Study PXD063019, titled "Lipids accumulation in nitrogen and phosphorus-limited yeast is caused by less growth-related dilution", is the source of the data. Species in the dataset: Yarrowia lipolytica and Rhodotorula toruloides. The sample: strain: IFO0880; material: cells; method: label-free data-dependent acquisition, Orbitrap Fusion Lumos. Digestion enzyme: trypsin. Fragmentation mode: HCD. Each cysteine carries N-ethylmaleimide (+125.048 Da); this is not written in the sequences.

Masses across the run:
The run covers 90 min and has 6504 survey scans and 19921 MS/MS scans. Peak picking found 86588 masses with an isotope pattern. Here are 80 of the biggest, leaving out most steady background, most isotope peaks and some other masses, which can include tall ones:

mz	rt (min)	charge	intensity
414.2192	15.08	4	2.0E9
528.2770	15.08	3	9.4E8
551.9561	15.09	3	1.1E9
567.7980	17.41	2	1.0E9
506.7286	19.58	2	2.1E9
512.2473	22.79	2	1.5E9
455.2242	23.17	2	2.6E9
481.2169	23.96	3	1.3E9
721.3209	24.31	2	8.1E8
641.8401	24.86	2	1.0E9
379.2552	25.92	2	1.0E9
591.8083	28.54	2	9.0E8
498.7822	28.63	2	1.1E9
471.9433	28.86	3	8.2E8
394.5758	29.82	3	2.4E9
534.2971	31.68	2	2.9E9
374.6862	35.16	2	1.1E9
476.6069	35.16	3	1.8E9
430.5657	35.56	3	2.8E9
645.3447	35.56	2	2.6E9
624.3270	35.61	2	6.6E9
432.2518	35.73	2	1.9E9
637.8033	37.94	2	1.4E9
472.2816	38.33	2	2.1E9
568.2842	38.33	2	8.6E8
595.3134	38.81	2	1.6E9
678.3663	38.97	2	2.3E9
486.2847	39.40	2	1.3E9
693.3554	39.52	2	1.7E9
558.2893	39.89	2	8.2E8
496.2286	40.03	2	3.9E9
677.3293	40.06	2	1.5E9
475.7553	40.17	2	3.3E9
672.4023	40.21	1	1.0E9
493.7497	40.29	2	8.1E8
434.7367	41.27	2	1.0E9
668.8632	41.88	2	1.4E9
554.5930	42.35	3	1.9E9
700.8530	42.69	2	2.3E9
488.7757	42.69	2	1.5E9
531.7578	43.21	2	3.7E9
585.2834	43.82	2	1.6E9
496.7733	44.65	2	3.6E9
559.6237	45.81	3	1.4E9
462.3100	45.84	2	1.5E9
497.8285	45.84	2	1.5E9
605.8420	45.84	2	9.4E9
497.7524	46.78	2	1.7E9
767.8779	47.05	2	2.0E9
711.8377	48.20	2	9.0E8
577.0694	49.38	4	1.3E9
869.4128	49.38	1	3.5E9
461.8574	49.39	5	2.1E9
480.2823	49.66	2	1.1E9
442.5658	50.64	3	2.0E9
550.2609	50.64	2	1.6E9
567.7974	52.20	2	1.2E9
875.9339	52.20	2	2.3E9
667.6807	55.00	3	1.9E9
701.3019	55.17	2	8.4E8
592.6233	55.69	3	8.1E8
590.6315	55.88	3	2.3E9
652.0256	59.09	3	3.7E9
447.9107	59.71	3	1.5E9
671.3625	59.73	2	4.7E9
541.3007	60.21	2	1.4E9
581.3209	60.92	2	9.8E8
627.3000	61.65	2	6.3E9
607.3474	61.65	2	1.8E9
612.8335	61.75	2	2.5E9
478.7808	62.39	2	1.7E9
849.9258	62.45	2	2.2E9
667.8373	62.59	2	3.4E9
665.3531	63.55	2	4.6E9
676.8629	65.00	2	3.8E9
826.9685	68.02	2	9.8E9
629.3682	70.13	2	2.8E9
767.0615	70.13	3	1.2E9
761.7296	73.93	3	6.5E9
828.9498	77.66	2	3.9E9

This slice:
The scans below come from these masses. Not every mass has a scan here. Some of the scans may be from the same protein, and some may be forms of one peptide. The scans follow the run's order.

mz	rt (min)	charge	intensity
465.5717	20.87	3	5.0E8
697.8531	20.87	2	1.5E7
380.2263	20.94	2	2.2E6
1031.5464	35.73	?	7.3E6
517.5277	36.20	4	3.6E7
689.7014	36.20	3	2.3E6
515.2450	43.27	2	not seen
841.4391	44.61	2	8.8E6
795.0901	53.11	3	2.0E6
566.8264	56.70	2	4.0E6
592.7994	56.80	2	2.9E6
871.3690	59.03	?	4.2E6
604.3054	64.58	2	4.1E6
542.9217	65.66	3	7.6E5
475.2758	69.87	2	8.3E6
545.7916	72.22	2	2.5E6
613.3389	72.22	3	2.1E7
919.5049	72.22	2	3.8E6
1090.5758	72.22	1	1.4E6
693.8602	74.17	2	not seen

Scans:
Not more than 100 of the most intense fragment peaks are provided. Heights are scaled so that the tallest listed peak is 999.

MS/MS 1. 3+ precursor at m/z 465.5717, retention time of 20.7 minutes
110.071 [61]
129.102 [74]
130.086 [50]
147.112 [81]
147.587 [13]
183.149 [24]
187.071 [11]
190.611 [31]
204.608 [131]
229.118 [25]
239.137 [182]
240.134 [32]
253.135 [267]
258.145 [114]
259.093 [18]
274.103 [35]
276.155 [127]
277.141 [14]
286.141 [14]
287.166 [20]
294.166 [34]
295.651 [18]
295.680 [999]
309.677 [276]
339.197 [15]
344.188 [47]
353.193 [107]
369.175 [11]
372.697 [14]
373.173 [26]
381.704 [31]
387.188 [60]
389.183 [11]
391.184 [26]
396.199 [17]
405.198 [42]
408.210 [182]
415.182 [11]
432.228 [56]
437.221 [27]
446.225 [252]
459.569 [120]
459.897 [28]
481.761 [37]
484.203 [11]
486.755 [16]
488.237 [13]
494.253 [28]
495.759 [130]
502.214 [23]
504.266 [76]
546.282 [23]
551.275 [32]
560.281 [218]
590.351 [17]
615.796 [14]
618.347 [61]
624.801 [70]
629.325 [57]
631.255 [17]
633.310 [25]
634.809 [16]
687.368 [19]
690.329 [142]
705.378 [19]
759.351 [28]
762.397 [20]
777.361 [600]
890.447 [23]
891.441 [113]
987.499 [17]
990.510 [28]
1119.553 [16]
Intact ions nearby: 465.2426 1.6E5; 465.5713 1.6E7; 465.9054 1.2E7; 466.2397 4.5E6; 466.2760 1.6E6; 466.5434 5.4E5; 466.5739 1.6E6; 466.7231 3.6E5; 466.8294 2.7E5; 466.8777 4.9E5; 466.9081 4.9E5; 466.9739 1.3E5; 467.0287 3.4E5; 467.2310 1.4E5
Putative peptide: HRNPLSGEVEEK, 99%
Source protein: Calnexin (RHTO0S_03e09692g, A0A061ALR8)
Peak labels:
| m/z | ion |
|---|---|
| 110.071 | Imm-H |
| 129.102 | y(1)-18 |
| 130.086 | y(1)-17 |
| 147.112 | y(1) |
| 147.587 | b(2)^2 |
| 187.071 | int GE |
| 204.608 | b(3)^2 |
| 229.118 | int EV |
| 253.135 | b(4)^2 |
| 258.145 | y(2)-18 |
| 259.093 | int EE |
| 274.103 | int SGE |
| 276.155 | y(2) |
| 277.141 | b(2)-17 |
| 286.141 | int GEV |
| 294.166 | b(2) |
| 309.677 | b(5)^2 |
| 344.188 | b(6)-18^2 |
| 353.193 | b(6)^2 |
| 372.697 | b(7)-18^2 |
| 373.173 | int SGEV |
| 381.704 | b(7)^2 |
| 387.188 | y(3)-18 |
| 389.183 | y(7)^2 |
| 391.184 | b(3)-17 |
| 405.198 | y(3) |
| 408.210 | b(3) |
| 415.182 | int GEVE |
| 437.221 | b(8)-18^2 |
| 446.225 | b(8)^2 |
| 459.569 | precursor-18^3 |
| 459.897 | precursor-17^3 |
| 486.755 | b(9)-18^2 |
| 488.237 | b(4)-17 |
| 494.253 | y(9)^2 |
| 495.759 | b(9)^2 |
| 504.266 | y(4) |
| 551.275 | y(10)^2 |
| 560.281 | b(10)^2 |
| 590.351 | a(5) |
| 615.796 | b(11)-18^2 |
| 618.347 | b(5) |
| 624.801 | b(11)^2 |
| 629.325 | y(11)^2 |
| 633.310 | y(5) |
| 687.368 | b(6)-18 |
| 690.329 | y(6) |
| 705.378 | b(6) |
| 759.351 | y(7)-18 |
| 762.397 | b(7) |
| 777.361 | y(7) |
| 890.447 | y(8) |
| 891.441 | b(8) |
| 987.499 | y(9) |
| 990.510 | b(9) |
| 1119.553 | b(10) |

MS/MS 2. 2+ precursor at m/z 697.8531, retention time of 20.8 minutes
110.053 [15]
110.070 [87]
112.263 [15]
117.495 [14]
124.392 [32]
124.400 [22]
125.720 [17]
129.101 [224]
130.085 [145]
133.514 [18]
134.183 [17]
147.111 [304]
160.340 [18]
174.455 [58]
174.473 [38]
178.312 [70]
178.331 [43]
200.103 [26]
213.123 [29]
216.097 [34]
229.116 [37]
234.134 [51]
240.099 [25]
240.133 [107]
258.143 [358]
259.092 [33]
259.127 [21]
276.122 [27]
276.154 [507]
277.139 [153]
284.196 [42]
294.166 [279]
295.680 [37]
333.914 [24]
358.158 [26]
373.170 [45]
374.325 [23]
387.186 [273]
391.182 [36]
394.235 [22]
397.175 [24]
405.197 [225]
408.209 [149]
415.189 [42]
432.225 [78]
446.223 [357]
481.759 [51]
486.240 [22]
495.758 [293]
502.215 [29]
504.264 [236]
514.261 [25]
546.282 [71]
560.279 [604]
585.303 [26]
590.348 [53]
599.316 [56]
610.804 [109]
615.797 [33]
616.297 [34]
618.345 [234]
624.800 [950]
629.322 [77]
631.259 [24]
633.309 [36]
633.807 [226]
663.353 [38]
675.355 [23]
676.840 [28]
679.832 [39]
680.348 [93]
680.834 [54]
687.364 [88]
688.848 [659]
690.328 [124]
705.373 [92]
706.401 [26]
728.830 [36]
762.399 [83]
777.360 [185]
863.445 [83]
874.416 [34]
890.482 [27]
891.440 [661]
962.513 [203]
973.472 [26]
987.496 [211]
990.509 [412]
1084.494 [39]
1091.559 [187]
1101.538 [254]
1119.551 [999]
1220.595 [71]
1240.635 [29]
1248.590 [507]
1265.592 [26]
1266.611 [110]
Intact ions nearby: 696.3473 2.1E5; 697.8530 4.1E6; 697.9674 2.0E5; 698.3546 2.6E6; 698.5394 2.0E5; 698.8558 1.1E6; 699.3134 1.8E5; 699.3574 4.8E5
Same neutral mass as scan 1, at another charge and at about the same time. Shared peaks include scan 1's y(2), y(3), y(4), y(5), y(6), y(7), y(9) and y(11)^2.
Putative peptide: HRNPLSGEVEEK, 99%
Source protein: Calnexin (RHTO0S_03e09692g, A0A061ALR8)
Peak labels:
| m/z | ion |
|---|---|
| 110.070 | Imm-H |
| 129.101 | y(1)-18 |
| 130.085 | y(1)-17 |
| 147.111 | y(1) |
| 229.116 | int EV |
| 258.143 | y(2)-18 |
| 259.092 | int EE |
| 259.127 | y(2)-17 |
| 276.154 | y(2) |
| 277.139 | b(2)-17 |
| 294.166 | b(2) |
| 358.158 | int EVE |
| 373.170 | int SGEV |
| 387.186 | y(3)-18 |
| 391.182 | b(3)-17 |
| 405.197 | y(3) |
| 408.209 | b(3) |
| 446.223 | b(8)^2 |
| 495.758 | b(9)^2 |
| 504.264 | y(4) |
| 560.279 | b(10)^2 |
| 590.348 | a(5) |
| 615.797 | b(11)-18^2 |
| 616.297 | b(11)-18^2 iso1 |
| 618.345 | b(5) |
| 624.800 | b(11)^2 |
| 629.322 | y(11)^2 |
| 633.309 | y(5) |
| 687.364 | b(6)-18 |
| 688.848 | precursor-18^2 |
| 690.328 | y(6) |
| 705.373 | b(6) |
| 762.399 | b(7) |
| 777.360 | y(7) |
| 863.445 | a(8) |
| 874.416 | b(8)-17 |
| 891.440 | b(8) |
| 962.513 | a(9) |
| 973.472 | b(9)-17 |
| 987.496 | y(9) |
| 990.509 | b(9) |
| 1091.559 | a(10) |
| 1101.538 | y(10) |
| 1119.551 | b(10) |
| 1220.595 | a(11) |
| 1248.590 | b(11) |

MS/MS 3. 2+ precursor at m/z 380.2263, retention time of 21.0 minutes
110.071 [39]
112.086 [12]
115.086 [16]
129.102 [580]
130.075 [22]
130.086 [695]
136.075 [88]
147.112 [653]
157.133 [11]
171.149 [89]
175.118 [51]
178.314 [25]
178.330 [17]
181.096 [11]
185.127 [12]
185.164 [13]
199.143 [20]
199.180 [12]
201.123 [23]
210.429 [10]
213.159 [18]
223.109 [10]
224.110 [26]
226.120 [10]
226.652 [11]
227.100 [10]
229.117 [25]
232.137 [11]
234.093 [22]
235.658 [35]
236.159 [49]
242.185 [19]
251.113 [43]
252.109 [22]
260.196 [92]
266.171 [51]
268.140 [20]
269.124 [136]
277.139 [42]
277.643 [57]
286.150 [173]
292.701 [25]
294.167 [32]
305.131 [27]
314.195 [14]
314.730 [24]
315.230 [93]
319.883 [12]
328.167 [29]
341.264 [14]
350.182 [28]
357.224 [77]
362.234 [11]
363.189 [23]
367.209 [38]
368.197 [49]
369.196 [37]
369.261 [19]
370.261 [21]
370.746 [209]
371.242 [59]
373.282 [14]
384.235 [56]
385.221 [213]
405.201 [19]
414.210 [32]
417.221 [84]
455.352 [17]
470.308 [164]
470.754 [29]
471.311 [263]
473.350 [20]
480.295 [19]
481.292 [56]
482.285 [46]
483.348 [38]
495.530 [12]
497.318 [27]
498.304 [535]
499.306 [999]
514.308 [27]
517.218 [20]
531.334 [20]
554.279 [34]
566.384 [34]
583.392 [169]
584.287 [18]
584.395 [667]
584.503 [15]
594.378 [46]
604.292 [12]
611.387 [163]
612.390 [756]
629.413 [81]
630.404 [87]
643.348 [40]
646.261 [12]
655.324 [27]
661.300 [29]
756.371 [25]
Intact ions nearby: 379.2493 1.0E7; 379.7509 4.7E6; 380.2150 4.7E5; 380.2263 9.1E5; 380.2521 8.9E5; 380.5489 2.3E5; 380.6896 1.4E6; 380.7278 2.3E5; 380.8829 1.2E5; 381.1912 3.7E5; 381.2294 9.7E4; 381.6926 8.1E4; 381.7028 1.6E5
Putative peptide: no reliable match

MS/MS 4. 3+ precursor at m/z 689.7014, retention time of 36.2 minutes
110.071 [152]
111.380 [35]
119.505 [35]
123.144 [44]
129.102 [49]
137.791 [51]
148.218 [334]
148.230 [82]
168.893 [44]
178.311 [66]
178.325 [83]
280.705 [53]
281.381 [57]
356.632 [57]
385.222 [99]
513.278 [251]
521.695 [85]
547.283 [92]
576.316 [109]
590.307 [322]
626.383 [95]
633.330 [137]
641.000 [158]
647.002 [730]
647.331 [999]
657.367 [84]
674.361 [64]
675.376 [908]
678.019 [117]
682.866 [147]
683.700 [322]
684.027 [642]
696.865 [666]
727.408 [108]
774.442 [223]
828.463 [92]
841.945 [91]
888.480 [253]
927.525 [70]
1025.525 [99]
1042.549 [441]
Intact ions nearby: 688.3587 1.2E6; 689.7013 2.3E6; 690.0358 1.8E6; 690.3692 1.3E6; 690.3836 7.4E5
Putative peptide: RLDGTLATVDHNVPTSSRK, 90%
Source protein: 3-isopropylmalate dehydratase (FGENESH: predicted gene_6.383, A0A0K3CGE4)
Peak labels:
| m/z | ion |
|---|---|
| 110.071 | Imm-H |
| 129.102 | y(1)-18 |
| 385.222 | b(3) |
| 513.278 | y(9)^2 |
| 590.307 | b(11)^2 |
| 647.331 | b(12)^2 |
| 657.367 | y(6)-18 |
| 675.376 | y(6) |
| 683.700 | precursor-18^3 |
| 684.027 | precursor-17^3 |
| 696.865 | b(13)^2 |
| 727.408 | b(7) |
| 774.442 | y(7) |
| 828.463 | b(8) |
| 841.945 | y(16)^2 |
| 888.480 | y(8) |
| 927.525 | b(9) |
| 1025.525 | b(10)-17 |
| 1042.549 | b(10) |

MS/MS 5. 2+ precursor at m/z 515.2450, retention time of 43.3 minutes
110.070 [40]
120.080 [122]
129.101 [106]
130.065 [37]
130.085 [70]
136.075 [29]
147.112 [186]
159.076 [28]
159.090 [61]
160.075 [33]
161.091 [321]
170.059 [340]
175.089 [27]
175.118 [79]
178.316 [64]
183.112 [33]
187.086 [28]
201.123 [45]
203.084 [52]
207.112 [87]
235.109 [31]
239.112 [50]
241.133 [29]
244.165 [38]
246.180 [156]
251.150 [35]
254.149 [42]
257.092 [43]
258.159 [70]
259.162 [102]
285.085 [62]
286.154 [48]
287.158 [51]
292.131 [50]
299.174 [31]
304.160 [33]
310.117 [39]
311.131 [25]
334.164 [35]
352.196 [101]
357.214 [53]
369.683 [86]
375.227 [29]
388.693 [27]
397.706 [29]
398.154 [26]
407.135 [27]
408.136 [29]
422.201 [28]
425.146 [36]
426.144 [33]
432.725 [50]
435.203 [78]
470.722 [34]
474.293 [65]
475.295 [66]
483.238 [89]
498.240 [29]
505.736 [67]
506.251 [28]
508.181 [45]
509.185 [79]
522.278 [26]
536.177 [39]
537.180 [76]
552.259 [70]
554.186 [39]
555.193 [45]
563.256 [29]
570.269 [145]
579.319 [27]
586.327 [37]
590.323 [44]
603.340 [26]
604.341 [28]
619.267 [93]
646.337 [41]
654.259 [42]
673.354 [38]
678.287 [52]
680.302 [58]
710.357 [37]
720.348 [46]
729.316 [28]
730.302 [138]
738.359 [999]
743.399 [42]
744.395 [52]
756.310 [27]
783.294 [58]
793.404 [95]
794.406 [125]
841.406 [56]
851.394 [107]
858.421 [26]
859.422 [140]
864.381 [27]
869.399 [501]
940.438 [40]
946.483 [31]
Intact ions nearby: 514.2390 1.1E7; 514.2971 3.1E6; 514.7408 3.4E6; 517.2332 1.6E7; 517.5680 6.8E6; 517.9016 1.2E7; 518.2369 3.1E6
Putative peptide: THLMSPAMAA, 99%
Source protein: 3-isopropylmalate dehydratase (FGENESH: predicted gene_6.383, A0A0K3CGE4)
Peak labels:
| m/z | ion |
|---|---|
| 110.070 | Imm-H |
| 161.091 | y(2) |
| 239.112 | b(2) |
| 292.131 | y(3) |
| 334.164 | b(6)^2 |
| 352.196 | b(3) |
| 369.683 | b(7)^2 |
| 435.203 | b(8)^2 |
| 470.722 | b(9)^2 |
| 483.238 | b(4) |
| 552.259 | b(5)-18 |
| 570.269 | b(5) |
| 678.287 | y(7) |
| 720.348 | b(7)-18 |
| 738.359 | b(7) |
| 841.406 | a(8) |
| 851.394 | b(8)-18 |
| 869.399 | b(8) |
| 940.438 | b(9) |

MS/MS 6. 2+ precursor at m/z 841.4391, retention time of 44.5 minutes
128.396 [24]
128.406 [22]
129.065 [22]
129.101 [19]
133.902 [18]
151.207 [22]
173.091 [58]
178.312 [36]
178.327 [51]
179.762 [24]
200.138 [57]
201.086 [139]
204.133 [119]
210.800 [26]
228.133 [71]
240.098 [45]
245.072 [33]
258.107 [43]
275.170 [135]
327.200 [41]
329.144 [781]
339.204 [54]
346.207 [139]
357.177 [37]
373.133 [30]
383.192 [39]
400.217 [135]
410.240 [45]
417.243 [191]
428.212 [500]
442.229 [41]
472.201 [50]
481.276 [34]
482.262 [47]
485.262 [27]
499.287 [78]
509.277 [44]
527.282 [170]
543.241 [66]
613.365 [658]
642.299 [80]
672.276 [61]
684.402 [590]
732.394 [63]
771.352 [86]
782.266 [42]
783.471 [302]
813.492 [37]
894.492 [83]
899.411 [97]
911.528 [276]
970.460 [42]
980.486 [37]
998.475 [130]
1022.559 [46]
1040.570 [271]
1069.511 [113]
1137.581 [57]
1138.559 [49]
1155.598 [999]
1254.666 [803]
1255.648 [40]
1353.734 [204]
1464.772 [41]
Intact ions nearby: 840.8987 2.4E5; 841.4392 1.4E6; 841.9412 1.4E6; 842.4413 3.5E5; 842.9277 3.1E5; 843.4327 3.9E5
Putative peptide: AQ(+0.98)QVVDEQVAPVAAAGK, 98%
Source protein: Calnexin (RHTO0S_03e09692g, A0A061ALR8)
Peak labels:
| m/z | ion |
|---|---|
| 129.065 | int AG |
| 129.101 | y(1)-18 |
| 173.091 | a(2) |
| 200.138 | int QV-28 |
| 201.086 | b(2) |
| 204.133 | y(2) |
| 228.133 | int QV |
| 258.107 | int Q(+0.98)Q |
| 275.170 | y(3) |
| 327.200 | int QVV |
| 329.144 | b(3) |
| 339.204 | int APVA |
| 346.207 | y(4) |
| 357.177 | int Q(+0.98)QV |
| 373.133 | int DEQ |
| 400.217 | y(5)-17 |
| 410.240 | int PVAAA |
| 417.243 | y(5) |
| 428.212 | b(4) |
| 442.229 | int QVVD |
| 472.201 | int VDEQ |
| 499.287 | y(6)-17 |
| 527.282 | b(5) |
| 613.365 | y(7) |
| 684.402 | y(8) |
| 732.394 | y(15)-18^2 |
| 771.352 | b(7) |
| 783.471 | y(9) |
| 899.411 | b(8) |
| 911.528 | y(10) |
| 998.475 | b(9) |
| 1022.559 | y(11)-18 |
| 1040.570 | y(11) |
| 1069.511 | b(10) |
| 1137.581 | y(12)-18 |
| 1155.598 | y(12) |
| 1254.666 | y(13) |
| 1353.734 | y(14) |
| 1464.772 | y(15)-17 |

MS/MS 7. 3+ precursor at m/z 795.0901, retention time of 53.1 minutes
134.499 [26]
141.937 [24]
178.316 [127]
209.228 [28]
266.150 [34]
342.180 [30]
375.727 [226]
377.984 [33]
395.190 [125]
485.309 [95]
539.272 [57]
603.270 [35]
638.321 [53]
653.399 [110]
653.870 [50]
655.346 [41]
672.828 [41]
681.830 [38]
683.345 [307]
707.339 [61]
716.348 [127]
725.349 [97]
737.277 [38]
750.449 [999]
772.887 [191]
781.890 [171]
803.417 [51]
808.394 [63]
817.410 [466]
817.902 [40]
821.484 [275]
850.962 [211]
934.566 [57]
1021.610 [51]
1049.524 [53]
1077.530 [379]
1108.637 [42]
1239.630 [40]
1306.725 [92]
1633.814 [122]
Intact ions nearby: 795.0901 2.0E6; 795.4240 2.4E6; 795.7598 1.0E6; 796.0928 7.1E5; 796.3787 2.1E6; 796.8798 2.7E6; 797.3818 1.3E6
Putative peptide: SRSPSPAPPAEPTSSLAPPAPQLK, 90%
Source protein: Putative chloride channel (AAT19DRAFT_9591, A0A2T0A2M3)
Peak labels:
| m/z | ion |
|---|---|
| 266.150 | int PAP |
| 342.180 | b(7)^2 |
| 375.727 | y(7)^2 |
| 395.190 | int PPAE |
| 485.309 | y(4) |
| 539.272 | b(11)^2 |
| 638.321 | b(13)^2 |
| 653.399 | y(6) |
| 653.870 | y(13)^2 |
| 655.346 | a(7) |
| 672.828 | b(14)-18^2 |
| 681.830 | b(14)^2 |
| 683.345 | b(7) |
| 716.348 | b(15)-18^2 |
| 725.349 | b(15)^2 |
| 750.449 | y(7) |
| 772.887 | b(16)-18^2 |
| 781.890 | b(16)^2 |
| 808.394 | b(17)-18^2 |
| 817.410 | b(17)^2 |
| 821.484 | y(8) |
| 850.962 | y(17)^2 |
| 934.566 | y(9) |
| 1021.610 | y(10) |
| 1077.530 | b(11) |
| 1108.637 | y(11) |
| 1306.725 | y(13) |
| 1633.814 | b(17) |

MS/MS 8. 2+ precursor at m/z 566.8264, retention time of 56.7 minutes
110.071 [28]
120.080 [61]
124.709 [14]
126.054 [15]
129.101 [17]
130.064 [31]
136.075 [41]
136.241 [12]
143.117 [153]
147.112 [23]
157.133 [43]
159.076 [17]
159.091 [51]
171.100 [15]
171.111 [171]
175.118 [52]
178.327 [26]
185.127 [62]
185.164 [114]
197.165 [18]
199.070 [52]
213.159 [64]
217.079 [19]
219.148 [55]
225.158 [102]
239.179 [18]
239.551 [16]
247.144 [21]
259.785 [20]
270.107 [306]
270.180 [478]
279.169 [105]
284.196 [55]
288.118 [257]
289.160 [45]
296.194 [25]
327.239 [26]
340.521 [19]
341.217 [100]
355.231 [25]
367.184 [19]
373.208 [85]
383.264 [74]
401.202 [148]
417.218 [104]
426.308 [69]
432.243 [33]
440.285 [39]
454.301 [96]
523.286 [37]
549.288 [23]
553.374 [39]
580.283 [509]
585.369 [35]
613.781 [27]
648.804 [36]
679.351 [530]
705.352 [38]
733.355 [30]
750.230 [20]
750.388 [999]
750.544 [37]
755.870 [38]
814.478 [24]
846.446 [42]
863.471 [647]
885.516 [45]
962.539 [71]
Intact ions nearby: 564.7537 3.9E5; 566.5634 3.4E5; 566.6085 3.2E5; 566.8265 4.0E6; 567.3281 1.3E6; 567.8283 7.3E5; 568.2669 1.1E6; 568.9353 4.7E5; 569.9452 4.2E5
Putative peptide: GLVLAVYQNR, 99%
Source protein: FGENESH: predicted gene_1.392 protein (FGENESH: predicted gene_1.392, A0A0K3CBL4)
Peak labels:
| m/z | ion |
|---|---|
| 136.075 | Imm-Y |
| 143.117 | a(2) |
| 157.133 | int LA-28 |
| 171.111 | b(2) |
| 175.118 | y(1) |
| 185.127 | int LA |
| 185.164 | int LV-28 |
| 213.159 | int LV |
| 270.180 | b(3) |
| 284.196 | int VLA |
| 289.160 | y(2) |
| 367.184 | y(6)-17^2 |
| 383.264 | b(4) |
| 417.218 | y(3) |
| 426.308 | a(5) |
| 432.243 | y(7)^2 |
| 454.301 | b(5) |
| 553.374 | b(6) |
| 580.283 | y(4) |
| 679.351 | y(5) |
| 733.355 | y(6)-17 |
| 750.388 | y(6) |
| 846.446 | y(7)-17 |
| 863.471 | y(7) |
| 962.539 | y(8) |

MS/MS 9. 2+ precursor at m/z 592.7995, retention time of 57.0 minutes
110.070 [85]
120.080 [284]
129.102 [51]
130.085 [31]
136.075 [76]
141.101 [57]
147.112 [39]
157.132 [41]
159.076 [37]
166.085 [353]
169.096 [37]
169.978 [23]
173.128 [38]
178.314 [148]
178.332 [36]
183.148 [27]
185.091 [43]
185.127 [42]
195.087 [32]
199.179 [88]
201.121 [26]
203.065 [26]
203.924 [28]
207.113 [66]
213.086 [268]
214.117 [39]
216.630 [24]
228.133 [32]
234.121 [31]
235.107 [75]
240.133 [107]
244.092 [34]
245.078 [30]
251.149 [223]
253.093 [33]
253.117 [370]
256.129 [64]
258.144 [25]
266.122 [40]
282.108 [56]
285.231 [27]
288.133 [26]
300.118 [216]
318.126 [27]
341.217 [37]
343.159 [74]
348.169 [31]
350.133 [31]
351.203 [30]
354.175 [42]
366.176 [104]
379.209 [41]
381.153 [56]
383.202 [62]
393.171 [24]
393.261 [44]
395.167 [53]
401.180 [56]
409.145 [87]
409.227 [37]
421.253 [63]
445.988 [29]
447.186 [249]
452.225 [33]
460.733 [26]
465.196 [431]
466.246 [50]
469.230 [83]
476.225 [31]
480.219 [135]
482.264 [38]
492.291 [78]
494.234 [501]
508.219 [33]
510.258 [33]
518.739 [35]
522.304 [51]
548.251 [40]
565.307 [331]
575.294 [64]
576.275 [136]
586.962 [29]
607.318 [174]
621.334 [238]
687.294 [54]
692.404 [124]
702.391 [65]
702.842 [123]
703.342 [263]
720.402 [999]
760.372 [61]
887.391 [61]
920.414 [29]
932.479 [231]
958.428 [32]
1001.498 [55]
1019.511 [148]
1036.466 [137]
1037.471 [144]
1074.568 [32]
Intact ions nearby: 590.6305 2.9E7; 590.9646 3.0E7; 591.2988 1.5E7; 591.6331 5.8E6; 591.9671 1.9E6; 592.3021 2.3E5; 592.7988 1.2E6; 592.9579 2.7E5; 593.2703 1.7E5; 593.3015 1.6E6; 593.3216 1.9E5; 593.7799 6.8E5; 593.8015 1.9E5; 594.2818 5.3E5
Putative peptide: LIGHAEVPDSF, 80%; alternatively LLGHAEVPDSF, 15%
These differ only by I and L, which have the same mass.
Source protein: FGENESH: predicted gene_1.392 protein (FGENESH: predicted gene_1.392, A0A0K3CBL4)
Peak labels, assuming the first:
| m/z | ion |
|---|---|
| 110.070 | Imm-H |
| 120.080 | Imm-F |
| 166.085 | y(1) |
| 185.091 | int PD-28 |
| 195.087 | int GH |
| 199.179 | a(2) |
| 203.065 | int DS |
| 213.086 | int PD |
| 235.107 | y(2)-18 |
| 253.117 | y(2) |
| 266.122 | int GHA |
| 282.108 | int PDS-18 |
| 300.118 | int PDS |
| 350.133 | y(3)-18 |
| 379.209 | int IGHA |
| 393.261 | a(4) |
| 395.167 | int GHAE |
| 409.227 | b(8)^2 |
| 421.253 | b(4) |
| 447.186 | y(4)-18 |
| 465.196 | y(4) |
| 492.291 | b(5) |
| 510.258 | b(10)^2 |
| 621.334 | b(6) |
| 692.404 | a(7) |
| 702.391 | b(7)-18 |
| 720.402 | b(7) |
| 932.479 | b(9) |
| 958.428 | y(9) |
| 1001.498 | b(10)-18 |
| 1019.511 | b(10) |

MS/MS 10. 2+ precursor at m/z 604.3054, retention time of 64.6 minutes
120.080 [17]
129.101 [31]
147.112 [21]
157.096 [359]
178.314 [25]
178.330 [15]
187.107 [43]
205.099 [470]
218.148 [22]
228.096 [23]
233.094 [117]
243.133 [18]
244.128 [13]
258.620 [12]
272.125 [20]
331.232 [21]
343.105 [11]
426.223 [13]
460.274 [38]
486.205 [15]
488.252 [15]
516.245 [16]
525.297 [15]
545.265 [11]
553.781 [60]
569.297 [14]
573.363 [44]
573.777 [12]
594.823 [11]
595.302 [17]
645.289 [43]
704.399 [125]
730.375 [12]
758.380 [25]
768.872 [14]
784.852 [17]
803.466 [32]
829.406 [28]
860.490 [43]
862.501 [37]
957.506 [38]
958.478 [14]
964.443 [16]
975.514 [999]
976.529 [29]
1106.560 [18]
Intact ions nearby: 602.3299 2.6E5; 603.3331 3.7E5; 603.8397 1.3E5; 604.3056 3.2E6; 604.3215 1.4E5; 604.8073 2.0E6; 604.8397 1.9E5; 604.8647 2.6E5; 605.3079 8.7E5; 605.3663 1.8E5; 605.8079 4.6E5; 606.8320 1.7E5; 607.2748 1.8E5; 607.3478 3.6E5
Putative peptide: TMDGVMLELAK, 50%; alternatively TMDGVMIELAK, 50%
These differ only by I and L, which have the same mass.
Source protein: BY PROTMAP: gi|472581538|gb|EMS19272.1| monothiol glutaredoxin-5 [Rhodosporidium toruloides NP11] gi|647397009|emb|CDR39776.1| RHTO0S04e09208g1_1 [Rhodosporidium toruloides] (FGENESH: predicted gene_1.372, A0A0K3CBJ8)
Peak labels, assuming the first:
| m/z | ion |
|---|---|
| 129.101 | y(1)-18 |
| 147.112 | y(1) |
| 157.096 | int GV |
| 205.099 | a(2) |
| 218.148 | y(2) |
| 233.094 | b(2) |
| 243.133 | int LE |
| 272.125 | int DGV |
| 331.232 | y(3) |
| 460.274 | y(4) |
| 486.205 | b(5)-18 |
| 545.265 | y(10)-17^2 |
| 553.781 | y(10)^2 |
| 573.363 | y(5) |
| 595.302 | precursor-18^2 |
| 704.399 | y(6) |
| 803.466 | y(7) |
| 860.490 | y(8) |
| 957.506 | y(9)-18 |
| 958.478 | y(9)-17 |
| 975.514 | y(9) |
| 1106.560 | y(10) |

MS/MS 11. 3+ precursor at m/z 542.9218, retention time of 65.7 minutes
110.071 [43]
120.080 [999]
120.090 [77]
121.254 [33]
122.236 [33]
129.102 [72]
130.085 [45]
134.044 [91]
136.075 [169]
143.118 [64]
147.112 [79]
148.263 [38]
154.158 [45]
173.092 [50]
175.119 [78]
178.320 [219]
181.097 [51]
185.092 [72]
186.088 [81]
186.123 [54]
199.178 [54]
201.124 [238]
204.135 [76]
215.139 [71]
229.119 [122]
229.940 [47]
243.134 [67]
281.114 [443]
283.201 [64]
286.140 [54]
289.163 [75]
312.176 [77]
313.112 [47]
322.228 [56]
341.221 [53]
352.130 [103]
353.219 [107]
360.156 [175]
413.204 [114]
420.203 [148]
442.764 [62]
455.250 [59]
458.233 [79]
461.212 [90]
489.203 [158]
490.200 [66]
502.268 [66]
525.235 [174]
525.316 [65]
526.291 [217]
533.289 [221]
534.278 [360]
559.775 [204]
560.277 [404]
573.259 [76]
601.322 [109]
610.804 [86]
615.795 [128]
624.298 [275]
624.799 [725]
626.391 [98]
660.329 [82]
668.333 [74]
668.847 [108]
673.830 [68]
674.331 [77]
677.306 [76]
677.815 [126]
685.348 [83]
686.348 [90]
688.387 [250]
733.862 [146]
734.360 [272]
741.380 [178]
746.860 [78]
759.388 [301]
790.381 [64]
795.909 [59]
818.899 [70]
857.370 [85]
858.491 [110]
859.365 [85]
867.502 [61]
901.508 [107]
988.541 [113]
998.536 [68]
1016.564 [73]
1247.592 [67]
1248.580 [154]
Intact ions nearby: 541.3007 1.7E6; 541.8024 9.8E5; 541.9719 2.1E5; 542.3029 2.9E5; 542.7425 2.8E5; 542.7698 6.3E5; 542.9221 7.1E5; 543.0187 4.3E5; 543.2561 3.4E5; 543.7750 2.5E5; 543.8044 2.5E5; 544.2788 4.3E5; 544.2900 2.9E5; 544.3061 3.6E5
Putative peptide: AAHHAISAPFDEVFD, 99%
Source protein: Calnexin (RHTO0S_03e09692g, A0A061ALR8)
Peak labels:
| m/z | ion |
|---|---|
| 110.071 | Imm-H |
| 120.080 | Imm-F |
| 134.044 | y(1) |
| 281.114 | y(2) |
| 360.156 | int PFD |
| 489.203 | int PFDE |
| 502.268 | b(10)^2 |
| 559.775 | b(11)^2 |
| 601.322 | b(6) |
| 624.298 | b(12)^2 |
| 673.830 | b(13)^2 |
| 674.331 | b(13)^2 iso1 |
| 741.380 | b(8)-18 |
| 759.388 | b(8) |
| 1247.592 | b(12) |

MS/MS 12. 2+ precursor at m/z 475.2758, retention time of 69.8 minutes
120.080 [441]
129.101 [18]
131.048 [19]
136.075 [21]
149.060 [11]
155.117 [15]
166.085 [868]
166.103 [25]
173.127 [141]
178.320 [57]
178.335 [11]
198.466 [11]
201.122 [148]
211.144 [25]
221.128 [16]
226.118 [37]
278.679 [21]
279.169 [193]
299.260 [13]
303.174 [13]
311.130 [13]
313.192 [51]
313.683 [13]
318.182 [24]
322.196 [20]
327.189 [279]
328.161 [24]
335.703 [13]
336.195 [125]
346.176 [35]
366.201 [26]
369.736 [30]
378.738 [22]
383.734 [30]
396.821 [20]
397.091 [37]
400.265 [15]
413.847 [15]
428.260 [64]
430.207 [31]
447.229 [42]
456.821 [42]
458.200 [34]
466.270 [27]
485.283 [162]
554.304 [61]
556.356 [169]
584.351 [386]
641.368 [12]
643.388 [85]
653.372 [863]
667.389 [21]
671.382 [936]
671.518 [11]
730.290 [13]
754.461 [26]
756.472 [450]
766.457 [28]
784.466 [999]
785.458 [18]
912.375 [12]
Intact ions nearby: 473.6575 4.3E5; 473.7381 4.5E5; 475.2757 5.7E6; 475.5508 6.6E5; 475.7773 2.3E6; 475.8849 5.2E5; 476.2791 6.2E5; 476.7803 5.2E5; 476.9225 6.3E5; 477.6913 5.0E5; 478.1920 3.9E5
Putative peptide: RTGLGVSLF, 99%
Source protein: 3-isopropylmalate dehydratase (FGENESH: predicted gene_6.383, A0A0K3CGE4)
Peak labels:
| m/z | ion |
|---|---|
| 120.080 | Imm-F |
| 166.085 | y(1) |
| 173.127 | int SL-28 |
| 201.122 | int SL |
| 279.169 | y(2) |
| 327.189 | b(7)-18^2 |
| 336.195 | b(7)^2 |
| 366.201 | y(3) |
| 383.734 | b(8)-18^2 |
| 400.265 | a(4) |
| 428.260 | b(4) |
| 466.270 | precursor-18^2 |
| 485.283 | b(5) |
| 556.356 | a(6) |
| 584.351 | b(6) |
| 643.388 | a(7) |
| 653.372 | b(7)-18 |
| 671.382 | b(7) |
| 756.472 | a(8) |
| 766.457 | b(8)-18 |
| 784.466 | b(8) |

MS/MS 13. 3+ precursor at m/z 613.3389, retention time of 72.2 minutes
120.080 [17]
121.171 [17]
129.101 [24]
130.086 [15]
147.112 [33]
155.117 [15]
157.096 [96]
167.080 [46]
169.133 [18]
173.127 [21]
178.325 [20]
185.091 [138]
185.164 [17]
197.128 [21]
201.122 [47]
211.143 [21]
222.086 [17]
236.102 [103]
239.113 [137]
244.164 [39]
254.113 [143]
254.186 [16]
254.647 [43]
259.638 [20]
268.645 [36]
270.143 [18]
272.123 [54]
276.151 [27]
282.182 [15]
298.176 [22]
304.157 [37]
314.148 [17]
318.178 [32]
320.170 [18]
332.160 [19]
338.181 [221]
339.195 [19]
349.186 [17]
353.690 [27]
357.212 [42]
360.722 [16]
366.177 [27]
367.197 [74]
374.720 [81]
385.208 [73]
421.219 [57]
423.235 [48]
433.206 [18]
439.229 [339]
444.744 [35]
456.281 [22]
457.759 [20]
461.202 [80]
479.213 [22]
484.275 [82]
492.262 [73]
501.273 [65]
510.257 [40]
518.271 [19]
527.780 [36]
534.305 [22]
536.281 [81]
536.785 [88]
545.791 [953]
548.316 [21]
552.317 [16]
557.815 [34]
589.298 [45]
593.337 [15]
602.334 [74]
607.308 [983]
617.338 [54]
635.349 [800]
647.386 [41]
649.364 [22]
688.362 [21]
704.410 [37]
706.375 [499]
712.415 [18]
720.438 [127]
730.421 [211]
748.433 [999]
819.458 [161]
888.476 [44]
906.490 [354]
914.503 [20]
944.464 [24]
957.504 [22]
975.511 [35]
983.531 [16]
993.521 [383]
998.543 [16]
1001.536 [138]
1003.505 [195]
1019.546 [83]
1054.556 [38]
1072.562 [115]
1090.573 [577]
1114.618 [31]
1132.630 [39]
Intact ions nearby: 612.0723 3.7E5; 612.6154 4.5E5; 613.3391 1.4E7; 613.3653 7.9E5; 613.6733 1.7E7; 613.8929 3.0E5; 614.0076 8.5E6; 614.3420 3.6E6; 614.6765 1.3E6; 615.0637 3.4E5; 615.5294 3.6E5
Putative peptide: THVTPVLPSSIVPSFEK, 99%
Source protein: Squalene monooxygenase (FGENESH: predicted gene_4.203, A0A0K3CH94)
Peak labels:
| m/z | ion |
|---|---|
| 120.080 | Imm-F |
| 129.101 | y(1)-18 |
| 130.086 | y(1)-17 |
| 147.112 | y(1) |
| 157.096 | int PS-28 |
| 167.080 | int PS-18 |
| 169.133 | int PV-28 |
| 173.127 | int VT-28 |
| 185.091 | int PS |
| 197.128 | int PV |
| 201.122 | int VT |
| 211.143 | int LP |
| 239.113 | b(2) |
| 254.113 | int PSS-18 |
| 259.638 | b(5)-18^2 |
| 268.645 | b(5)^2 |
| 272.123 | int PSS |
| 276.151 | y(2) |
| 298.176 | int VTP |
| 304.157 | y(5)^2 |
| 314.148 | int PSF-18 |
| 318.178 | b(6)^2 |
| 320.170 | b(3)-18 |
| 332.160 | int PSF |
| 338.181 | b(3) |
| 353.690 | y(6)^2 |
| 374.720 | b(7)^2 |
| 385.208 | int LPSS |
| 421.219 | b(4)-18 |
| 439.229 | b(4) |
| 444.744 | y(8)-18^2 |
| 457.759 | b(9)-18^2 |
| 461.202 | int PSFE |
| 484.275 | int PSSIV |
| 501.273 | b(10)-18^2 |
| 510.257 | y(4) |
| 518.271 | b(5)-18 |
| 536.281 | b(5) |
| 536.785 | y(10)-18^2 |
| 545.791 | y(10)^2 |
| 557.815 | b(11)-18^2 |
| 589.298 | y(5)-18 |
| 602.334 | y(11)^2 |
| 607.308 | y(5) |
| 617.338 | b(6)-18 |
| 635.349 | b(6) |
| 688.362 | y(6)-18 |
| 706.375 | y(6) |
| 720.438 | a(7) |
| 730.421 | b(7)-18 |
| 748.433 | b(7) |
| 819.458 | y(7) |
| 888.476 | y(8)-18 |
| 906.490 | y(8) |
| 914.503 | b(9)-18 |
| 975.511 | y(9)-18 |
| 993.521 | y(9) |
| 1001.536 | b(10)-18 |
| 1019.546 | b(10) |
| 1072.562 | y(10)-18 |
| 1090.573 | y(10) |
| 1114.618 | b(11)-18 |
| 1132.630 | b(11) |

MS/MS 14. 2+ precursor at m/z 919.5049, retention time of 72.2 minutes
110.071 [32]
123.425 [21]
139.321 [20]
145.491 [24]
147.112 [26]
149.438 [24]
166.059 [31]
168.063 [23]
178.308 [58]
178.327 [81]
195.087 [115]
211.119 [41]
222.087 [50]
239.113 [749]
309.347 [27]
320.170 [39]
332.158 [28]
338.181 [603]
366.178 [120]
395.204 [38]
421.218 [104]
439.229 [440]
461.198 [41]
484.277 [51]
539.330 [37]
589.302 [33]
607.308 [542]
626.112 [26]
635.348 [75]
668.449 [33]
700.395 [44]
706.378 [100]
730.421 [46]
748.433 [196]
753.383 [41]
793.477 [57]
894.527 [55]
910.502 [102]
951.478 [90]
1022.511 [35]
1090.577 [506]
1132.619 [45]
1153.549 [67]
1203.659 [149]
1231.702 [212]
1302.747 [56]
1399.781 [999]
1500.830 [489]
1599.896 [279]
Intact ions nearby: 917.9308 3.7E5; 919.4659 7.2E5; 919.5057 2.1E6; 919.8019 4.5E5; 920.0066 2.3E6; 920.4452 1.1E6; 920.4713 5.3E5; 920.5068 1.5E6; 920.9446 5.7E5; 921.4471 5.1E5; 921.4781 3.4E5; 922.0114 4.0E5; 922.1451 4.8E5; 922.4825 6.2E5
The same neutral mass as scan 13, in a different charge state and at about the same time. The peaks in common include scan 13's b(3), b(4), b(6), b(7), y(1), y(5), y(6) and y(10).
Putative peptide: THVTPVLPSSIVPSFEK, 99%
Source protein: Squalene monooxygenase (FGENESH: predicted gene_4.203, A0A0K3CH94)
Peak labels:
| m/z | ion |
|---|---|
| 110.071 | Imm-H |
| 147.112 | y(1) |
| 211.119 | a(2) |
| 239.113 | b(2) |
| 320.170 | b(3)-18 |
| 332.158 | int PSF |
| 338.181 | b(3) |
| 421.218 | b(4)-18 |
| 439.229 | b(4) |
| 484.277 | int PSSIV |
| 589.302 | y(5)-18 |
| 607.308 | y(5) |
| 635.348 | b(6) |
| 700.395 | y(13)^2 |
| 706.378 | y(6) |
| 730.421 | b(7)-18 |
| 748.433 | b(7) |
| 910.502 | precursor-18^2 |
| 1090.577 | y(10) |
| 1203.659 | y(11) |
| 1231.702 | b(12) |
| 1399.781 | y(13) |
| 1500.830 | y(14) |
| 1599.896 | y(15) |

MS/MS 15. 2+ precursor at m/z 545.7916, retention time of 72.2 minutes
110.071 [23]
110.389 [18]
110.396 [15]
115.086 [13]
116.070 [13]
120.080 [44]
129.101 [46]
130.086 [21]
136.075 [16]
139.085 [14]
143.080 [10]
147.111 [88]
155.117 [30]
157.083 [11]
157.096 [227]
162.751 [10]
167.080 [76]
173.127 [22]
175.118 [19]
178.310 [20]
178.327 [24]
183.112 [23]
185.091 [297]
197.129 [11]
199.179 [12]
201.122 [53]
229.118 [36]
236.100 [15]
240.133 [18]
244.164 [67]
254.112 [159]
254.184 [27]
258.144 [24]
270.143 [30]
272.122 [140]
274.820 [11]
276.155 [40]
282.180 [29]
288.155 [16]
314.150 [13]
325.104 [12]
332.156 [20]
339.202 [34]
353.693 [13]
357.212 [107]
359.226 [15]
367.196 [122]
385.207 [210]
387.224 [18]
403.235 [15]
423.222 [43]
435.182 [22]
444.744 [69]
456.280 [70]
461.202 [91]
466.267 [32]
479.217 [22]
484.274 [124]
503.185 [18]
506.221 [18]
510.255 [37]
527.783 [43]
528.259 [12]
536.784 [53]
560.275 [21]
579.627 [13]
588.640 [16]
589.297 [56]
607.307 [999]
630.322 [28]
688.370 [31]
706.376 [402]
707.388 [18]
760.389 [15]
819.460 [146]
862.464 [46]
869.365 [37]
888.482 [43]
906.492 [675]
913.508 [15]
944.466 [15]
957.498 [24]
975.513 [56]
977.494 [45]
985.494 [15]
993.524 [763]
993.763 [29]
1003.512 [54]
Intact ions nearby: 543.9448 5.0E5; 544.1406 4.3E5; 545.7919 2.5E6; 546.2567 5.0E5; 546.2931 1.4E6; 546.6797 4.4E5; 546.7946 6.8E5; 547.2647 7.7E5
Against scan 13, this peptide measures about 747.43 Da lighter. The two peak together, so the shorter may have broken off the longer in the ion source. Recurring here: scan 13's y(2), y(4), y(5), y(6), y(6)^2, y(7), y(8) and y(9). Moved by the same mass: that scan's b(10) to 272.122 (b(3) here), b(11) to 385.207 (b(4) here).
Putative peptide: PSSIVPSFEK, 99%
Source protein: Squalene monooxygenase (FGENESH: predicted gene_4.203, A0A0K3CH94)
Peak labels:
| m/z | ion |
|---|---|
| 120.080 | Imm-F |
| 129.101 | y(1)-18 |
| 130.086 | y(1)-17 |
| 147.111 | y(1) |
| 157.096 | a(2) |
| 167.080 | b(2)-18 |
| 173.127 | int SI-28 |
| 183.112 | int SI-18 |
| 185.091 | b(2) |
| 197.129 | int VP |
| 201.122 | int SI |
| 254.112 | b(3)-18 |
| 258.144 | y(2)-18 |
| 270.143 | int SSI-18 |
| 272.122 | b(3) |
| 276.155 | y(2) |
| 288.155 | int SSI |
| 353.693 | y(6)^2 |
| 357.212 | a(4) |
| 367.196 | b(4)-18 |
| 385.207 | b(4) |
| 387.224 | int SSIV |
| 423.222 | y(3) |
| 444.744 | y(8)-18^2 |
| 456.280 | a(5) |
| 461.202 | int PSFE |
| 466.267 | b(5)-18 |
| 484.274 | b(5) |
| 510.255 | y(4) |
| 536.784 | precursor-18^2 |
| 589.297 | y(5)-18 |
| 607.307 | y(5) |
| 688.370 | y(6)-18 |
| 706.376 | y(6) |
| 819.460 | y(7) |
| 888.482 | y(8)-18 |
| 906.492 | y(8) |
| 944.466 | b(9) |
| 975.513 | y(9)-18 |
| 993.524 | y(9) |

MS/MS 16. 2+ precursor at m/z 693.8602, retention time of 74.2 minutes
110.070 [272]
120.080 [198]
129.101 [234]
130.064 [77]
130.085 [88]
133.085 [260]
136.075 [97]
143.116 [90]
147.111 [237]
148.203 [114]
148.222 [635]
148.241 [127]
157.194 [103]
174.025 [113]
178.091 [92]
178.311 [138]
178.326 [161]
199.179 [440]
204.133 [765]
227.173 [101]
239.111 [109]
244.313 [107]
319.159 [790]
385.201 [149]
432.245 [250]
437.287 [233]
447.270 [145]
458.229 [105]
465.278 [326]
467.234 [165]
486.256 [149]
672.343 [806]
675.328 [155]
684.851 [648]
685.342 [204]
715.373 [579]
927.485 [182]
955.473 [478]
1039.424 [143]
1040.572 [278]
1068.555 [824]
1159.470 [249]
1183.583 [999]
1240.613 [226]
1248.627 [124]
Putative peptide: RSELWPWLDGK, 99%
Source protein: 3-isopropylmalate dehydratase (FGENESH: predicted gene_6.383, A0A0K3CGE4)
Peak labels:
| m/z | ion |
|---|---|
| 129.101 | y(1)-18 |
| 130.085 | y(1)-17 |
| 147.111 | y(1) |
| 204.133 | y(2) |
| 319.159 | y(3) |
| 385.201 | b(6)^2 |
| 432.245 | y(4) |
| 672.343 | b(5) |
| 684.851 | precursor-18^2 |
| 685.342 | precursor-17^2 |
| 715.373 | y(6) |
| 955.473 | b(7) |
| 1068.555 | b(8) |
| 1183.583 | b(9) |
| 1240.613 | b(10) |

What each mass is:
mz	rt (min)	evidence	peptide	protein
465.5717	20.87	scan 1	HRNPLSGEVEEK	Calnexin (A0A061ALR8)
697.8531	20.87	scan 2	HRNPLSGEVEEK	Calnexin (A0A061ALR8)
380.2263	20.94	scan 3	unassigned	-
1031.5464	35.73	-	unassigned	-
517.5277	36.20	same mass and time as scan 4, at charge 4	RLDGTLATVDHNVPTSSRK	3-isopropylmalate dehydratase (A0A0K3CGE4)
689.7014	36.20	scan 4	RLDGTLATVDHNVPTSSRK	3-isopropylmalate dehydratase (A0A0K3CGE4)
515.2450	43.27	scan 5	THLMSPAMAA	3-isopropylmalate dehydratase (A0A0K3CGE4)
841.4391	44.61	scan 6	AQ(+0.98)QVVDEQVAPVAAAGK	Calnexin (A0A061ALR8)
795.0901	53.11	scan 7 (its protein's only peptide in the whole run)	SRSPSPAPPAEPTSSLAPPAPQLK	Putative chloride channel (A0A2T0A2M3) (rests on one peptide)
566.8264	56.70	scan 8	GLVLAVYQNR	FGENESH: predicted gene_1.392 protein (A0A0K3CBL4)
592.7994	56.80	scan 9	LIGHAEVPDSF (I or L uncertain)	FGENESH: predicted gene_1.392 protein (A0A0K3CBL4)
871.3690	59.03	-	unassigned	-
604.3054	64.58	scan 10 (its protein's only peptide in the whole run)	TMDGVMLELAK (I or L uncertain)	BY PROTMAP: gi|472581538|gb|EMS19272.1| monothiol glutaredoxin-5 [Rhodosporidium toruloides NP11] gi|647397009|emb|CDR39776.1| RHTO0S04e09208g1_1 [Rhodosporidium toruloides] (A0A0K3CBJ8) (rests on one peptide)
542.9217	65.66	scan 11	AAHHAISAPFDEVFD	Calnexin (A0A061ALR8)
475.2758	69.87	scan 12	RTGLGVSLF	3-isopropylmalate dehydratase (A0A0K3CGE4)
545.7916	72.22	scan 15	PSSIVPSFEK	Squalene monooxygenase (A0A0K3CH94)
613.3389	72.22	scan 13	THVTPVLPSSIVPSFEK	Squalene monooxygenase (A0A0K3CH94)
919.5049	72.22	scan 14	THVTPVLPSSIVPSFEK	Squalene monooxygenase (A0A0K3CH94)
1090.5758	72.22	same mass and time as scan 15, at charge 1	PSSIVPSFEK	Squalene monooxygenase (A0A0K3CH94)
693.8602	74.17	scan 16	RSELWPWLDGK	3-isopropylmalate dehydratase (A0A0K3CGE4)

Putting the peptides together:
- Scans 1, 2, 6 and 11: 3 peptides of Calnexin (RHTO0S_03e09692g, A0A061ALR8). These scans cover residues 90-104, 171-182 and 536-552 of its 582 residues.
- Scans 4, 5, 12 and 16: 4 peptides of 3-isopropylmalate dehydratase (FGENESH: predicted gene_6.383, A0A0K3CGE4). These scans cover residues 55-73, 450-459, 564-572 and 722-732 of its 751 residues.
- Scans 8 and 9: 2 peptides of FGENESH: predicted gene_1.392 protein (FGENESH: predicted gene_1.392, A0A0K3CBL4). These scans cover residues 147-156 and 237-247 of its 395 residues.
- Scans 13, 14 and 15: 2 peptides of Squalene monooxygenase (FGENESH: predicted gene_4.203, A0A0K3CH94). These scans cover residues 298-314 of its 541 residues.